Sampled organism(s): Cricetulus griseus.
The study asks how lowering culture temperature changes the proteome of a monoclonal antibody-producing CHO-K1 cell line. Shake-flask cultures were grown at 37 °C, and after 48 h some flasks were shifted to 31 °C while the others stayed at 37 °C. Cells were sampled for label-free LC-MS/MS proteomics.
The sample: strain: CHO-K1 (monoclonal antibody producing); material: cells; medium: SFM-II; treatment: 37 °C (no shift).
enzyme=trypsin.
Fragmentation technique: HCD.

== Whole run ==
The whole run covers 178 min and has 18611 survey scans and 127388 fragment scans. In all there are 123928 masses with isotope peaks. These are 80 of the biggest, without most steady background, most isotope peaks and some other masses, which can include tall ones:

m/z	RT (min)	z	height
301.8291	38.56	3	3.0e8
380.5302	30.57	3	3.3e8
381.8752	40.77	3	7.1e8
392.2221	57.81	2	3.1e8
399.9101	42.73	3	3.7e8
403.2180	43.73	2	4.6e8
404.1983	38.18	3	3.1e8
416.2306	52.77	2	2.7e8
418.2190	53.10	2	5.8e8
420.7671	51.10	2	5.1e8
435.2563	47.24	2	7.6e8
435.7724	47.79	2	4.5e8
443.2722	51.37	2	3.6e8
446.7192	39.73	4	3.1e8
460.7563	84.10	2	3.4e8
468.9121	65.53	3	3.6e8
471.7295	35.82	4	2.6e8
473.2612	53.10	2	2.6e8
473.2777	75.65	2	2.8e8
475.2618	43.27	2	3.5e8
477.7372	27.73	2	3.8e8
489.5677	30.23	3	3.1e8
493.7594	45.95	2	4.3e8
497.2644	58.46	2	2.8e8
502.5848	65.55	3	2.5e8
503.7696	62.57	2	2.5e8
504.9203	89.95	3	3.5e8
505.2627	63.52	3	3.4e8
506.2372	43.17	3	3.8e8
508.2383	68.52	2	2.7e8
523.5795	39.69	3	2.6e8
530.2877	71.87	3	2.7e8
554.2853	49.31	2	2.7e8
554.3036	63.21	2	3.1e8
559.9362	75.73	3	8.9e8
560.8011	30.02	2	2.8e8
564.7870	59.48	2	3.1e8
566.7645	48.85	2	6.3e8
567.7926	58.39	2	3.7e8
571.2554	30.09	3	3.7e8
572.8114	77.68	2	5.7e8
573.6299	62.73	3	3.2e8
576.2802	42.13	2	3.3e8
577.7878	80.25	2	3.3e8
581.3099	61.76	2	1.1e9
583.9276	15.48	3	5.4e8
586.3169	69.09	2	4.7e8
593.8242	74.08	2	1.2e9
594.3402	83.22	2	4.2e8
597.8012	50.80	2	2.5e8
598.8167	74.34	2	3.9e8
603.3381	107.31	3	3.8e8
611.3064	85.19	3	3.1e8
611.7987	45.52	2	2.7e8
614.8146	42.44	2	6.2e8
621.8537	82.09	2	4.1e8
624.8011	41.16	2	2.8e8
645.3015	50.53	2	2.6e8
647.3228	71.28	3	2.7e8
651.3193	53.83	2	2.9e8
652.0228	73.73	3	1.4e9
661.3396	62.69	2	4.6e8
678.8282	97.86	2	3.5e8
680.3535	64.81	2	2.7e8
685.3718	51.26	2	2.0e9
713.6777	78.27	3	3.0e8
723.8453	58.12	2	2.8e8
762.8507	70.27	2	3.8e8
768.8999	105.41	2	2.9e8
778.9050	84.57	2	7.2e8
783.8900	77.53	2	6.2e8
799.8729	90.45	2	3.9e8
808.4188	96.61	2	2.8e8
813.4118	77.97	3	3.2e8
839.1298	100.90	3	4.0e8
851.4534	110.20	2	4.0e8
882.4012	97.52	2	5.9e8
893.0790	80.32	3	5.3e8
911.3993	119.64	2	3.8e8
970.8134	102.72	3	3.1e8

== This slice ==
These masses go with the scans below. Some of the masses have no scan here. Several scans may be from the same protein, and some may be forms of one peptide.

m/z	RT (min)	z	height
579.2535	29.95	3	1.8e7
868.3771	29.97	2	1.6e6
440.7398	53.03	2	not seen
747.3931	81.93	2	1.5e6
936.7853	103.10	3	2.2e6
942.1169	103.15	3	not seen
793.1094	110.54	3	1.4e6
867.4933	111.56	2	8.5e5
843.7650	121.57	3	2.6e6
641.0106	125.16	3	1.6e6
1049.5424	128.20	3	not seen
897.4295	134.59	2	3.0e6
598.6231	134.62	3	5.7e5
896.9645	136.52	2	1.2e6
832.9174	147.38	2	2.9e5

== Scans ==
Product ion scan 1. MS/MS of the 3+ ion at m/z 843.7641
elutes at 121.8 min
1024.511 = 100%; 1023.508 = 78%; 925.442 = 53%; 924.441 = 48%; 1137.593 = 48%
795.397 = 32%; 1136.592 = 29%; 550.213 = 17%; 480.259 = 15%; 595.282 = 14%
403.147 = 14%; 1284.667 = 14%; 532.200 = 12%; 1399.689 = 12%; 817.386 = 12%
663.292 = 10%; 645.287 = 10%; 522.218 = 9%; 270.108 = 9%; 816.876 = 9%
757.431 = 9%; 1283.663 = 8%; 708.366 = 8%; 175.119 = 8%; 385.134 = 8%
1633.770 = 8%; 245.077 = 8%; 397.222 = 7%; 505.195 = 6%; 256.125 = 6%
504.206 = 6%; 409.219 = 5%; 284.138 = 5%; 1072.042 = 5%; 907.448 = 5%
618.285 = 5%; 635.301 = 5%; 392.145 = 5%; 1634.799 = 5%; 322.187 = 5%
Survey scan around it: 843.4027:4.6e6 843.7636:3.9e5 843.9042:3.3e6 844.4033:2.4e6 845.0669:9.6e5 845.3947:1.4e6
Assignment: VSSLPWLLPYWN[Deamidated]DVEEAKPER, 0.25; else none of these, 0.75
Annotation: 175.12 = y1, 1633.77 = y13, 817.39 = y13^2+, 1023.51 = y16^2+, 1072.04 = y17^2+, 256.13 = b3-18

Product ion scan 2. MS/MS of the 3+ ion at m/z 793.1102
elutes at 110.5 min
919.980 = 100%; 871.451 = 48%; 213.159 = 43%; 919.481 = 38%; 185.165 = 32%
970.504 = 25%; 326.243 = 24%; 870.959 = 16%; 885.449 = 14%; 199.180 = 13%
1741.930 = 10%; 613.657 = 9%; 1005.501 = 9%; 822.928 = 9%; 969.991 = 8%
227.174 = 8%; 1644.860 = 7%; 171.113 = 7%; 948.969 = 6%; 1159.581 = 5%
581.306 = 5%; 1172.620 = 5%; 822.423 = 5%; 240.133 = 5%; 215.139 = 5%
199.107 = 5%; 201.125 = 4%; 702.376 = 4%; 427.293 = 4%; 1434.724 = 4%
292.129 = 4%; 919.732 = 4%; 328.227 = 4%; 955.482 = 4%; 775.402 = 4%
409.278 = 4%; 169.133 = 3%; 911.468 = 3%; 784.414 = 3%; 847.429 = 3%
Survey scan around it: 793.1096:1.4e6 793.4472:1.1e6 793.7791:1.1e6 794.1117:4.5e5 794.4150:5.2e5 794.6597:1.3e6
Assignment: VILITPPPLGEAAWEKEC[Carbamidomethyl]ILK, 0.90
Annotation: 919.48 = y7, 822.42 = y14^2+, 870.96 = y15^2+, 969.99 = y17^2+, 213.16 = b2, 326.24 = b3, 1159.58 = y9-17, 185.17 = a2, 822.93 = y14^2+ isotope

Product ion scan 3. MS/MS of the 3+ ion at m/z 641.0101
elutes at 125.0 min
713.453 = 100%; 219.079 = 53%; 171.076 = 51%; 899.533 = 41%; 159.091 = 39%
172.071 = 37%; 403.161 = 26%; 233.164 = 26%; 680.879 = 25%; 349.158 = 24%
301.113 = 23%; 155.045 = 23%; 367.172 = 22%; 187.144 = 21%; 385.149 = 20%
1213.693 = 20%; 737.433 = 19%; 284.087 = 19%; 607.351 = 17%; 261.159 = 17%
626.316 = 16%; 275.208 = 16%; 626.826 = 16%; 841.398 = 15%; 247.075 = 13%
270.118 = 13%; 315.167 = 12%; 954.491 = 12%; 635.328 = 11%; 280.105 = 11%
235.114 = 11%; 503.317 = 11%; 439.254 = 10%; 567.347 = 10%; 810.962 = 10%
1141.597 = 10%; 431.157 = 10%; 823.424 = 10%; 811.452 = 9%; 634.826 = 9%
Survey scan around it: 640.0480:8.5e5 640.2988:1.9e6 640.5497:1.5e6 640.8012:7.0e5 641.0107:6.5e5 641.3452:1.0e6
Assignment: GNEFLFSNLWPLLDKK, 0.99
Annotation: 275.21 = y2, 503.32 = y4, 713.45 = y6, 899.53 = y7, 1213.69 = y10, 607.35 = y10^2+, 680.88 = y11^2+, 737.43 = y12^2+, 810.96 = y13^2+, 172.07 = b2, 301.11 = b3, 155.05 = b2-17, 284.09 = b3-17, 431.16 = b4-17, 635.33 = p-17^3+, 233.16 = int. FL-28, 261.16 = int. FL, 315.17 = int. SNL, 439.25 = int. PLLD, 567.35 = int. PLLDK, 159.09 = W immonium

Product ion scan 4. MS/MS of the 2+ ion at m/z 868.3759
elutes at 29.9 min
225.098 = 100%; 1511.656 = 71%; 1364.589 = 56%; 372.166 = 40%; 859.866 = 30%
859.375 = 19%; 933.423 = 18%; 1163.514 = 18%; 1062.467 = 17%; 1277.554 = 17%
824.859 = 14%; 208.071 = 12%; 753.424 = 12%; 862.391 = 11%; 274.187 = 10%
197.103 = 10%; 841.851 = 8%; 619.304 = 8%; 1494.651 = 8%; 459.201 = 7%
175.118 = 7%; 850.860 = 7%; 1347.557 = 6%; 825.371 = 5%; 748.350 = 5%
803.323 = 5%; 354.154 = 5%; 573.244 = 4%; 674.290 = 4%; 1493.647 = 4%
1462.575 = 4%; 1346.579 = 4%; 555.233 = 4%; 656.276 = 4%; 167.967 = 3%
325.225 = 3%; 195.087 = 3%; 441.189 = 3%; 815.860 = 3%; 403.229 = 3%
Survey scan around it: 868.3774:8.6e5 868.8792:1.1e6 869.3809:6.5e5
Assignment: SHFSNTEANESEEVR, 0.99
Annotation: 175.12 = y1, 274.19 = y2, 403.23 = y3, 619.30 = y5, 748.35 = y6, 862.39 = y7, 933.42 = y8, 1062.47 = y9, 1163.51 = y10, 1277.55 = y11, 1364.59 = y12, 1511.66 = y13, 824.86 = y14^2+, 225.10 = b2, 372.17 = b3, 459.20 = b4, 573.24 = b5, 674.29 = b6, 803.32 = b7, 1462.58 = b13, 1346.58 = y12-18, 1347.56 = y12-17, 1493.65 = y13-18, 1494.65 = y13-17, 815.86 = y14-18^2+, 354.15 = b3-18, 441.19 = b4-18, 555.23 = b5-18, 656.28 = b6-18, 197.10 = a2, 859.38 = p-18^2+, 859.87 = p-17^2+

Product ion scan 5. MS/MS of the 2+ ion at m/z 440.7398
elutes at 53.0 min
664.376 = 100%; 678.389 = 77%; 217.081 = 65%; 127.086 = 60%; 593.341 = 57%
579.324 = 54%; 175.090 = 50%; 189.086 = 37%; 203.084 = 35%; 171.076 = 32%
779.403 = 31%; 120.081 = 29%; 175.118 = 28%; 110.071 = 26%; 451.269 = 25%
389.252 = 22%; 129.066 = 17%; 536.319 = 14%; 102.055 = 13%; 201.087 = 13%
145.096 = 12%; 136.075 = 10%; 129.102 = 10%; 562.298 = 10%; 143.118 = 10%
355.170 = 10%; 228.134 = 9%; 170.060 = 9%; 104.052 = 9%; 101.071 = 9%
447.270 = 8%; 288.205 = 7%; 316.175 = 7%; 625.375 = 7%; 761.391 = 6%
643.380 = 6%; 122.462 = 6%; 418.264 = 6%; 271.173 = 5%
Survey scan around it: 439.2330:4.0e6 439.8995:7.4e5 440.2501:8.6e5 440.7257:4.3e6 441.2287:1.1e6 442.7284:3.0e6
Assignment: AMVQYLR, 0.99
Annotation: 175.12 = y1, 288.21 = y2, 451.27 = y3, 579.32 = y4, 678.39 = y5, 203.08 = b2, 271.17 = y2-17, 562.30 = y4-17, 175.09 = a2, 101.07 = Q immonium, 104.05 = M immonium, 136.08 = Y immonium
Probably mixed in: TDAGFTLR (2+, m/z 440.73): 217.08 = b2, 389.25 = y3, 536.32 = y4, 593.34 = y5, 664.38 = y6, 779.40 = y7

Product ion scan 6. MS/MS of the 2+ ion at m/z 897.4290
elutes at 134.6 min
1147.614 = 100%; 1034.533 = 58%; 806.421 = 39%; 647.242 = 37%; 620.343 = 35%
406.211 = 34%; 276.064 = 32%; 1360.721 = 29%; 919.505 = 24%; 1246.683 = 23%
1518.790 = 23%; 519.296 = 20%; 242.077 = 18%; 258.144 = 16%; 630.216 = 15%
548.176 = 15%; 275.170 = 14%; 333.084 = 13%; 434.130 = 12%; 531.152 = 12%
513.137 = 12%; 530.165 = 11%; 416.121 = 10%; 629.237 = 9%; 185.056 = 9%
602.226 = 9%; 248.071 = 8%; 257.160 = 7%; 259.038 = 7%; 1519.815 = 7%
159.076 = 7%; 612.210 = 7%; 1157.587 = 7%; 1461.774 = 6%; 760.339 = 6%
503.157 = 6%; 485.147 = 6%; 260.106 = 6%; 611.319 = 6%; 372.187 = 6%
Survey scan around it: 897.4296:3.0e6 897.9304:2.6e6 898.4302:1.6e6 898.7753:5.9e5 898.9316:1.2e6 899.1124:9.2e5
Assignment: DC[Carbamidomethyl]GTNVLDLWTLMQK, 0.99
Annotation: 275.17 = y2, 406.21 = y3, 519.30 = y4, 620.34 = y5, 806.42 = y6, 919.51 = y7, 1034.53 = y8, 1147.61 = y9, 1246.68 = y10, 1360.72 = y11, 1461.77 = y12, 1518.79 = y13, 276.06 = b2, 333.08 = b3, 434.13 = b4, 548.18 = b5, 647.24 = b6, 257.16 = y2-18, 258.14 = y2-17, 416.12 = b4-18, 530.17 = b5-18, 531.15 = b5-17, 629.24 = b6-18, 630.22 = b6-17, 248.07 = a2, 159.08 = int. GT, 260.11 = int. MQ, 372.19 = int. GTNV

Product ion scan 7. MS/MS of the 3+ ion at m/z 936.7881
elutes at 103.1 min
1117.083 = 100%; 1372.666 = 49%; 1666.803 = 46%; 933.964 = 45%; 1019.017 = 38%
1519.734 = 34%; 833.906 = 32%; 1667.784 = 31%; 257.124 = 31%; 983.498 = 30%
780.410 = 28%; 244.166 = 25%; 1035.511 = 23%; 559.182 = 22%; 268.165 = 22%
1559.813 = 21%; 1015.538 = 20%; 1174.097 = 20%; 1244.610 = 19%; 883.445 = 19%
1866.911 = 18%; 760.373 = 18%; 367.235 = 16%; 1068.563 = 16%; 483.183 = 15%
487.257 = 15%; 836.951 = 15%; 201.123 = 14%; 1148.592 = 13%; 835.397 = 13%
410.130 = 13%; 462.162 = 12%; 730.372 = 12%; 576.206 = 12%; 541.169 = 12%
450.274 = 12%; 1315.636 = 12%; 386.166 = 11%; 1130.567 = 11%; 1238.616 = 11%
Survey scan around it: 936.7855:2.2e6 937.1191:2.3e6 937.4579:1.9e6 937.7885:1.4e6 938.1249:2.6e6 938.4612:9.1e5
Assignment: GSGMENPVAVTVFFGANDATLKDENPK, 0.99
Annotation: 244.17 = y2, 730.37 = y6, 1015.54 = y9, 1130.57 = y10, 1244.61 = y11, 1315.64 = y12, 1372.67 = y13, 1519.73 = y14, 760.37 = y14^2+, 1666.80 = y15, 833.91 = y15^2+, 883.45 = y16^2+, 1866.91 = y17, 933.96 = y17^2+, 983.50 = y18^2+, 1019.02 = y19^2+, 1068.56 = y20^2+, 1117.08 = y21^2+, 1174.10 = y22^2+, 1238.62 = y23^2+, 462.16 = b5, 576.21 = b6, 559.18 = b6-17, 201.12 = int. VT, 268.17 = int. PVA, 367.24 = int. PVAV

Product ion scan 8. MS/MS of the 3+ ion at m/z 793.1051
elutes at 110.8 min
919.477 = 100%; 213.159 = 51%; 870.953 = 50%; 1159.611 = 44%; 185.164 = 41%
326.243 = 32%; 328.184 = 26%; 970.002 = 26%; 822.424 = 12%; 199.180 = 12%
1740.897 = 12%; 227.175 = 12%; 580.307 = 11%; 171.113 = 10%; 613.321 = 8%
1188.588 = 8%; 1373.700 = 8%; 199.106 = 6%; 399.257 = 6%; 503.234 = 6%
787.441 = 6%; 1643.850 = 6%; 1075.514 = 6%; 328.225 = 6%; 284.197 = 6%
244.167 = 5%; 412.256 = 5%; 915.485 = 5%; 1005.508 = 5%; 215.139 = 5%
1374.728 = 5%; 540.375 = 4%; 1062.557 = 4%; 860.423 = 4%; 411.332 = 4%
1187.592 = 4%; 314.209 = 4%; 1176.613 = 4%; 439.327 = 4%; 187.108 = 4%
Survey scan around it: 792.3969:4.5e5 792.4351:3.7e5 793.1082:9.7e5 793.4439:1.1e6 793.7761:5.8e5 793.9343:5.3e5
The same precursor as scan 2 and at about the same time. The peaks in common include scan 2's b2, b3, y14^2+, y15^2+ and y17^2+.
Assignment: VILITPPPLGEAAWEKEC[Carbamidomethyl]ILK, 0.90
Annotation: 1176.61 = y9, 1643.85 = y14, 822.42 = y14^2+, 1740.90 = y15, 870.95 = y15^2+, 970.00 = y17^2+, 213.16 = b2, 326.24 = b3, 439.33 = b4, 540.38 = b5, 185.16 = a2, 411.33 = a4, 787.44 = p-17^3+, 171.11 = int. LG, 199.11 = int. TP, 199.18 = int. IL-28, 215.14 = int. IT, 227.18 = int. IL, 328.23 = int. LIT

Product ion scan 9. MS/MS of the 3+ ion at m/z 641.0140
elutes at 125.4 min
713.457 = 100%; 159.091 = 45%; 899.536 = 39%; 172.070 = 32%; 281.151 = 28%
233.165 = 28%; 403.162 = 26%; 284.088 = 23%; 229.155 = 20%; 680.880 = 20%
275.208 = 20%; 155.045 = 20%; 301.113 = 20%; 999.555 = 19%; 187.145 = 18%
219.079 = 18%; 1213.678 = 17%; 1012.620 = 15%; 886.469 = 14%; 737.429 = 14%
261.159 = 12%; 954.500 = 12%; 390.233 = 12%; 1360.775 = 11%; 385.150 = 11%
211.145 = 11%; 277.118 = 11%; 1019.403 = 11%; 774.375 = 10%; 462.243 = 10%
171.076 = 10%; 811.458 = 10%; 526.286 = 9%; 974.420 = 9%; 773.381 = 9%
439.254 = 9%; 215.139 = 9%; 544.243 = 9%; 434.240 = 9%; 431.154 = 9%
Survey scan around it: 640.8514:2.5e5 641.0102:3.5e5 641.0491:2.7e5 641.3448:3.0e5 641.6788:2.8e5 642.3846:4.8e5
Same precursor as scan 3 and at about the same time. The peaks in common include scan 3's b2, b3, y2, y6, y7, y10, y11^2+ and y12^2+.
Assignment: GNEFLFSNLWPLLDKK, 0.90
Annotation: 275.21 = y2, 390.23 = y3, 713.46 = y6, 899.54 = y7, 1012.62 = y8, 1213.68 = y10, 1360.78 = y11, 680.88 = y11^2+, 737.43 = y12^2+, 172.07 = b2, 301.11 = b3, 155.05 = b2-17, 284.09 = b3-17, 431.15 = b4-17, 544.24 = b5-17, 211.15 = int. PL, 233.17 = int. FL-28, 261.16 = int. FL, 277.12 = int. EF, 439.25 = int. PLLD, 159.09 = W immonium

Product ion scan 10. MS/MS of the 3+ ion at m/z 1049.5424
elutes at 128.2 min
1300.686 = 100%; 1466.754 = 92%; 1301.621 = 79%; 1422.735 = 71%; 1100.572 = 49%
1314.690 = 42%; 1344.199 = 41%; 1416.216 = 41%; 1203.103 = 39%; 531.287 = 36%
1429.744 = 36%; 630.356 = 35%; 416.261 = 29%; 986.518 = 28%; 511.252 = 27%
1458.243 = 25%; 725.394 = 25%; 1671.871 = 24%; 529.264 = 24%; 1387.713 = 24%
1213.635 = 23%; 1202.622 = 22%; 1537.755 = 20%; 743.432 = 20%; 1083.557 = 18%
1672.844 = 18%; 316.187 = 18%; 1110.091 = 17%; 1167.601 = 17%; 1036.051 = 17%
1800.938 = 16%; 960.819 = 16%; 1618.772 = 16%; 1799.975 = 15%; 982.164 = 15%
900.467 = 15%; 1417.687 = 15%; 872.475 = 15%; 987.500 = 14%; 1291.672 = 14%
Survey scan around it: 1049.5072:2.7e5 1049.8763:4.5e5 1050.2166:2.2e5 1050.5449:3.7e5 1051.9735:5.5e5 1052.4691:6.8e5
Assignment: TITGSSPVADFSAIKELDTLNNEIVDLQR, 0.99
Annotation: 416.26 = y3, 531.29 = y4, 630.36 = y5, 743.43 = y6, 872.48 = y7, 986.52 = y8, 1100.57 = y9, 1213.64 = y10, 1314.69 = y11, 1429.74 = y12, 1671.87 = y14, 1799.98 = y15, 900.47 = y15^2+, 1036.05 = y18^2+, 1202.62 = y21^2+, 1300.69 = y23^2+, 1344.20 = y24^2+, 1387.71 = y25^2+, 1416.22 = y26^2+, 1466.75 = y27^2+, 316.19 = b3, 1422.74 = b27^2+, 1083.56 = y9-17, 1291.67 = y23-18^2+, 1458.24 = y27-17^2+, 529.26 = b6-18, 725.39 = b8-18

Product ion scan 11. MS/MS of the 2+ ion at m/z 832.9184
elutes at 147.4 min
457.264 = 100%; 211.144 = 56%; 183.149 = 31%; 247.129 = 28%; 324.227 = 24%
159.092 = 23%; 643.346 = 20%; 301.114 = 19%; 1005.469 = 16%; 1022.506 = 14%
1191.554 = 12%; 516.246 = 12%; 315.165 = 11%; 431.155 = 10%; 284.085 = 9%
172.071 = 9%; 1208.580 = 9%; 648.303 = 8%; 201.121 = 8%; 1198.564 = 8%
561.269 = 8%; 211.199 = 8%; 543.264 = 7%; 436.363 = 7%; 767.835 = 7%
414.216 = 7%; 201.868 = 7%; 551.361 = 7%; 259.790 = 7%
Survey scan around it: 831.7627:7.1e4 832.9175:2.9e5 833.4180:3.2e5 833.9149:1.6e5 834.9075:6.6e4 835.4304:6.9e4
Compared with scan 3, the neutral mass is about 256.19 Da lighter. Shared peaks include scan 3's b2 and b3. Shifted by that mass: that scan's y4 to 247.13 (y2 here), y6 to 457.26 (y4 here), y7 to 643.35 (y5 here).
Assignment: GNEFLFSNLWPLLD, 0.90
Annotation: 247.13 = y2, 457.26 = y4, 643.35 = y5, 172.07 = b2, 301.11 = b3, 561.27 = b5, 1022.51 = b9, 1208.58 = b10, 284.09 = b3-17, 431.16 = b4-17, 543.26 = b5-18, 1005.47 = b9-17, 1191.55 = b10-17, 183.15 = int. PL-28, 211.14 = int. PL, 315.17 = int. SNL, 324.23 = int. PLL, 414.22 = int. NLW, 159.09 = W immonium

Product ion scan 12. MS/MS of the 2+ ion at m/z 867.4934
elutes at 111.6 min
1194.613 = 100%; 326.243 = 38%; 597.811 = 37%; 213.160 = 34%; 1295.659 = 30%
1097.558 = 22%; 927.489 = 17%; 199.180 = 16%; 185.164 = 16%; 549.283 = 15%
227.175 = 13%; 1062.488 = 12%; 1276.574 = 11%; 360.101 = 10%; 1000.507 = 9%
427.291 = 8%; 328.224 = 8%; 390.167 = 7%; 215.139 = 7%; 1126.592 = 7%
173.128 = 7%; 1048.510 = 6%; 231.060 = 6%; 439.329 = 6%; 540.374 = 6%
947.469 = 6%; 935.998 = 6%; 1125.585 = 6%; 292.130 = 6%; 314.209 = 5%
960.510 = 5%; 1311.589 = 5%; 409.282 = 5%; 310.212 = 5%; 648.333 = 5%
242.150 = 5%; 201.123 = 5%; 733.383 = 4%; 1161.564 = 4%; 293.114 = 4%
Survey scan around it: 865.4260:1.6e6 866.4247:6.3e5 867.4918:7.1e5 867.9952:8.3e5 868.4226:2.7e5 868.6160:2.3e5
Compared with scan 8, the neutral mass is about 643.32 Da lighter. Shared peaks include that scan's b2, b3, b4 and b5. Moved by the same mass, divided by the ion's charge: that scan's y14 to 1000.51 (y9 here), y15 to 1097.56 (y10 here), y15^2+ to 549.28 (y10^2+ here), y17^2+ to 648.33 (y12^2+ here).
Assignment: VILITPPPLGEAAWEK, 0.90
Annotation: 1000.51 = y9, 1097.56 = y10, 549.28 = y10^2+, 1194.61 = y11, 597.81 = y11^2+, 1295.66 = y12, 648.33 = y12^2+, 213.16 = b2, 326.24 = b3, 439.33 = b4, 540.37 = b5, 185.16 = a2, 199.18 = int. IL-28, 215.14 = int. IT, 227.18 = int. IL, 310.21 = int. LIT-18, 328.22 = int. LIT

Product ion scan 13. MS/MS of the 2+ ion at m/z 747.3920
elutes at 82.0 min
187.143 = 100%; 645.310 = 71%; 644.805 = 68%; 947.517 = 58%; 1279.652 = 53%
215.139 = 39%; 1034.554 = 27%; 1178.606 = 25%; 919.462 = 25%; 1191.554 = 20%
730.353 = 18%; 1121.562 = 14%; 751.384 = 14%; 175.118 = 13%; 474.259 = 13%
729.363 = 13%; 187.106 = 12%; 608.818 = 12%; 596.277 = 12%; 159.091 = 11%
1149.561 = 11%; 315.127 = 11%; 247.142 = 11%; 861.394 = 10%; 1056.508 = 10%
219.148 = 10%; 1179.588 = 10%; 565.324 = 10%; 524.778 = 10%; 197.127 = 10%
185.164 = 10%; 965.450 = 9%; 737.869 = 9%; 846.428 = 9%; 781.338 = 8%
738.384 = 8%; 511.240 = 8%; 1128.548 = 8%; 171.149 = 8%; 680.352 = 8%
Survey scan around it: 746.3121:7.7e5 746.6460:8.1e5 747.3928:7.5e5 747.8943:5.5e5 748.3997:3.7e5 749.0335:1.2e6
Assignment: TITGSSPVADFSAIK, 0.99
Annotation: 565.32 = y5, 680.35 = y6, 751.38 = y7, 947.52 = y9, 474.26 = y9^2+, 1034.55 = y10, 1121.56 = y11, 1178.61 = y12, 1279.65 = y13, 215.14 = b2, 197.13 = b2-18, 187.14 = a2, 738.38 = p-18^2+

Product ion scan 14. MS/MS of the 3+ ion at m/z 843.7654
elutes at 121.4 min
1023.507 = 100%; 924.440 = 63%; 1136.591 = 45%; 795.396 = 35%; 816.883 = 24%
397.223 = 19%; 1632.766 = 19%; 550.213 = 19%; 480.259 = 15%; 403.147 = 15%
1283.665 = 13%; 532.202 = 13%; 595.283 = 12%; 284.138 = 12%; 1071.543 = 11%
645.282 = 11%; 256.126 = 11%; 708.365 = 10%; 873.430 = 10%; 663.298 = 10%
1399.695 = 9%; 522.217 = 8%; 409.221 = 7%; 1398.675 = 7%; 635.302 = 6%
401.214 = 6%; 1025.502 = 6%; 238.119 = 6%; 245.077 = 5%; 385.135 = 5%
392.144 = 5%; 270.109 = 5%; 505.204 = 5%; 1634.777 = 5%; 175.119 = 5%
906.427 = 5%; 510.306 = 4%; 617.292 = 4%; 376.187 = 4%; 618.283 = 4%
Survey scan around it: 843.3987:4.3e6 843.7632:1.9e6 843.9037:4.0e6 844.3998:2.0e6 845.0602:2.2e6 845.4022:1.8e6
Assignment: VSSLPWLLPYWNDVEEAKPER with an M+1 precursor, 0.90
Annotation: 175.12 = y1, 401.21 = y3, 1632.77 = y13, 816.88 = y13^2+, 873.43 = y14^2+, 1071.54 = y17^2+, 256.13 = b3-18

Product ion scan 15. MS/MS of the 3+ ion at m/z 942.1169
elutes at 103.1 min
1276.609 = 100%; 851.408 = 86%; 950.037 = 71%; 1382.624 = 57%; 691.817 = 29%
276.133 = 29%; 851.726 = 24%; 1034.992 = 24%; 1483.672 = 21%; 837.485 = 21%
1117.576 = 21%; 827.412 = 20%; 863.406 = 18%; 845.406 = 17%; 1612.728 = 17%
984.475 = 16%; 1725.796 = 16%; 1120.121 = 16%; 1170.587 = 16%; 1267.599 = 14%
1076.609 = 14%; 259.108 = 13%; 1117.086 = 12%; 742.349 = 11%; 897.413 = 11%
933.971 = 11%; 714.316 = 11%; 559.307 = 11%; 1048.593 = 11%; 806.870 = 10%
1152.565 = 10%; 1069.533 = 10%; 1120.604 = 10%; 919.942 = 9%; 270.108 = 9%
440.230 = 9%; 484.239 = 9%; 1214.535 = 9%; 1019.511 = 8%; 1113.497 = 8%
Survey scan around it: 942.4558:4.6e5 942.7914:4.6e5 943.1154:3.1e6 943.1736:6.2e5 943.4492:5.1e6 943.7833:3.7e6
Assignment: GSGM[Oxidation]ENPVAVTVFFGANDATLKDENPK, 0.60; else none of these, 0.40
Annotation: 933.97 = y17^2+, 1117.09 = y21^2+
Probably mixed in: FQPGDTLTEILETPATSEQEAEHQR (3+, m/z 943.11): 276.13 = b2, 897.41 = y7, 1113.50 = y9, 1214.54 = y10, 1382.62 = y12, 1483.67 = y13, 1612.73 = y14, 1725.80 = y15

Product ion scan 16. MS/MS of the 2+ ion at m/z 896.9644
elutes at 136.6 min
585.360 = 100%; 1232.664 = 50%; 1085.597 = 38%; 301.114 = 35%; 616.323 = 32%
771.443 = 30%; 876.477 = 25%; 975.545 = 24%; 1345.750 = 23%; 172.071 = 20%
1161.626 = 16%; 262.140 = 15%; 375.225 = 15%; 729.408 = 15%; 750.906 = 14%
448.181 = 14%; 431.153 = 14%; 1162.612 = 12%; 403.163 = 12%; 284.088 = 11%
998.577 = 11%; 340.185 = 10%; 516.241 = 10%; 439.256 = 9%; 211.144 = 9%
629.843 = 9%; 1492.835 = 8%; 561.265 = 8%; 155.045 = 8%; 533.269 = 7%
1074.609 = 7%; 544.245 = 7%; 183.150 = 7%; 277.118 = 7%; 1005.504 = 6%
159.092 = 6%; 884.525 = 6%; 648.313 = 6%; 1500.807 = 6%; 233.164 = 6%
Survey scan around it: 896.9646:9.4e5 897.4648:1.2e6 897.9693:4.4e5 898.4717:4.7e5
Compared with scan 11, the neutral mass is about 128.09 Da heavier. The peaks in common include that scan's b2, b3 and b5. Moved by the same mass: that scan's y2 to 375.23 (y3 here), y4 to 585.36 (y5 here), y5 to 771.44 (y6 here).
Assignment: GNEFLFSNLWPLLDK, 0.99
Annotation: 262.14 = y2, 375.23 = y3, 585.36 = y5, 771.44 = y6, 884.53 = y7, 998.58 = y8, 1085.60 = y9, 1232.66 = y10, 1345.75 = y11, 1492.84 = y12, 172.07 = b2, 301.11 = b3, 448.18 = b4, 561.27 = b5, 155.05 = b2-17, 284.09 = b3-17, 431.15 = b4-17, 544.25 = b5-17, 533.27 = a5, 183.15 = int. PL-28, 211.14 = int. PL, 277.12 = int. EF, 439.26 = int. PLLD, 159.09 = W immonium
Probably mixed in: AQLVVIAHDVDPIELVVFLPALC[Carbamidomethyl]R (3+, m/z 896.50): 616.32 = y5, 729.41 = y6, 876.48 = y7, 975.55 = y8, 1074.61 = y9, 1161.63 = b11, 1500.81 = b14

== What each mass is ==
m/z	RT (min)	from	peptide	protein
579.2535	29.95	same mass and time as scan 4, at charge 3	SHFSNTEANESEEVR	Calpain, small subunit 1 (A0A8C2MLT8)
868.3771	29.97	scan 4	SHFSNTEANESEEVR	Calpain, small subunit 1 (A0A8C2MLT8)
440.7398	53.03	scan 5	AMVQYLR	Isoamyl acetate-hydrolyzing esterase 1 homolog (G3IHH9)
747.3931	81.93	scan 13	TITGSSPVADFSAIK	Eps15
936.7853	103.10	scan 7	GSGMENPVAVTVFFGANDATLKDENPK	Isoamyl acetate-hydrolyzing esterase 1 homolog (G3IHH9)
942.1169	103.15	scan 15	GSGM[Oxidation]ENPVAVTVFFGANDATLKDENPK (uncertain)	Isoamyl acetate-hydrolyzing esterase 1 homolog (G3IHH9), if the peptide is right
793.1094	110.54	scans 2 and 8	VILITPPPLGEAAWEKEC[Carbamidomethyl]ILK	Isoamyl acetate-hydrolyzing esterase 1 homolog (G3IHH9)
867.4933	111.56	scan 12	VILITPPPLGEAAWEK	Isoamyl acetate-hydrolyzing esterase 1 homolog (G3IHH9)
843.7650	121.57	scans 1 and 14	VSSLPWLLPYWNDVEEAKPER with an M+1 precursor	Isoamyl acetate-hydrolyzing esterase 1 homolog (G3IHH9)
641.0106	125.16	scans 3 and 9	GNEFLFSNLWPLLDKK	Isoamyl acetate-hydrolyzing esterase 1 homolog (G3IHH9)
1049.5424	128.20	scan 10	TITGSSPVADFSAIKELDTLNNEIVDLQR	Eps15
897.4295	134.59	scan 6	DC[Carbamidomethyl]GTNVLDLWTLMQK	Isoamyl acetate-hydrolyzing esterase 1 homolog (G3IHH9)
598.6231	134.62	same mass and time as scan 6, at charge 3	DC[Carbamidomethyl]GTNVLDLWTLMQK	Isoamyl acetate-hydrolyzing esterase 1 homolog (G3IHH9)
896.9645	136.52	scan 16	GNEFLFSNLWPLLDK	Isoamyl acetate-hydrolyzing esterase 1 homolog (G3IHH9)
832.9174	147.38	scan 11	GNEFLFSNLWPLLD	Isoamyl acetate-hydrolyzing esterase 1 homolog (G3IHH9)

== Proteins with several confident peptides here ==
- Scans 2, 3, 5, 6, 7, 8, 9, 11, 12, 14 and 16: 9 peptides of Isoamyl acetate-hydrolyzing esterase 1 homolog (I79_023269, G3IHH9). These scans cover residues 104-130, 144-150, 159-179, 203-217 and 236-272 of its 280 residues. Scans 1 and 15 may belong here too.
- Scans 10 and 13: 2 peptides of Epidermal growth factor receptor substrate 15 (Eps15, A0A9J7FEH4). These scans cover residues 355-383 of its 934 residues.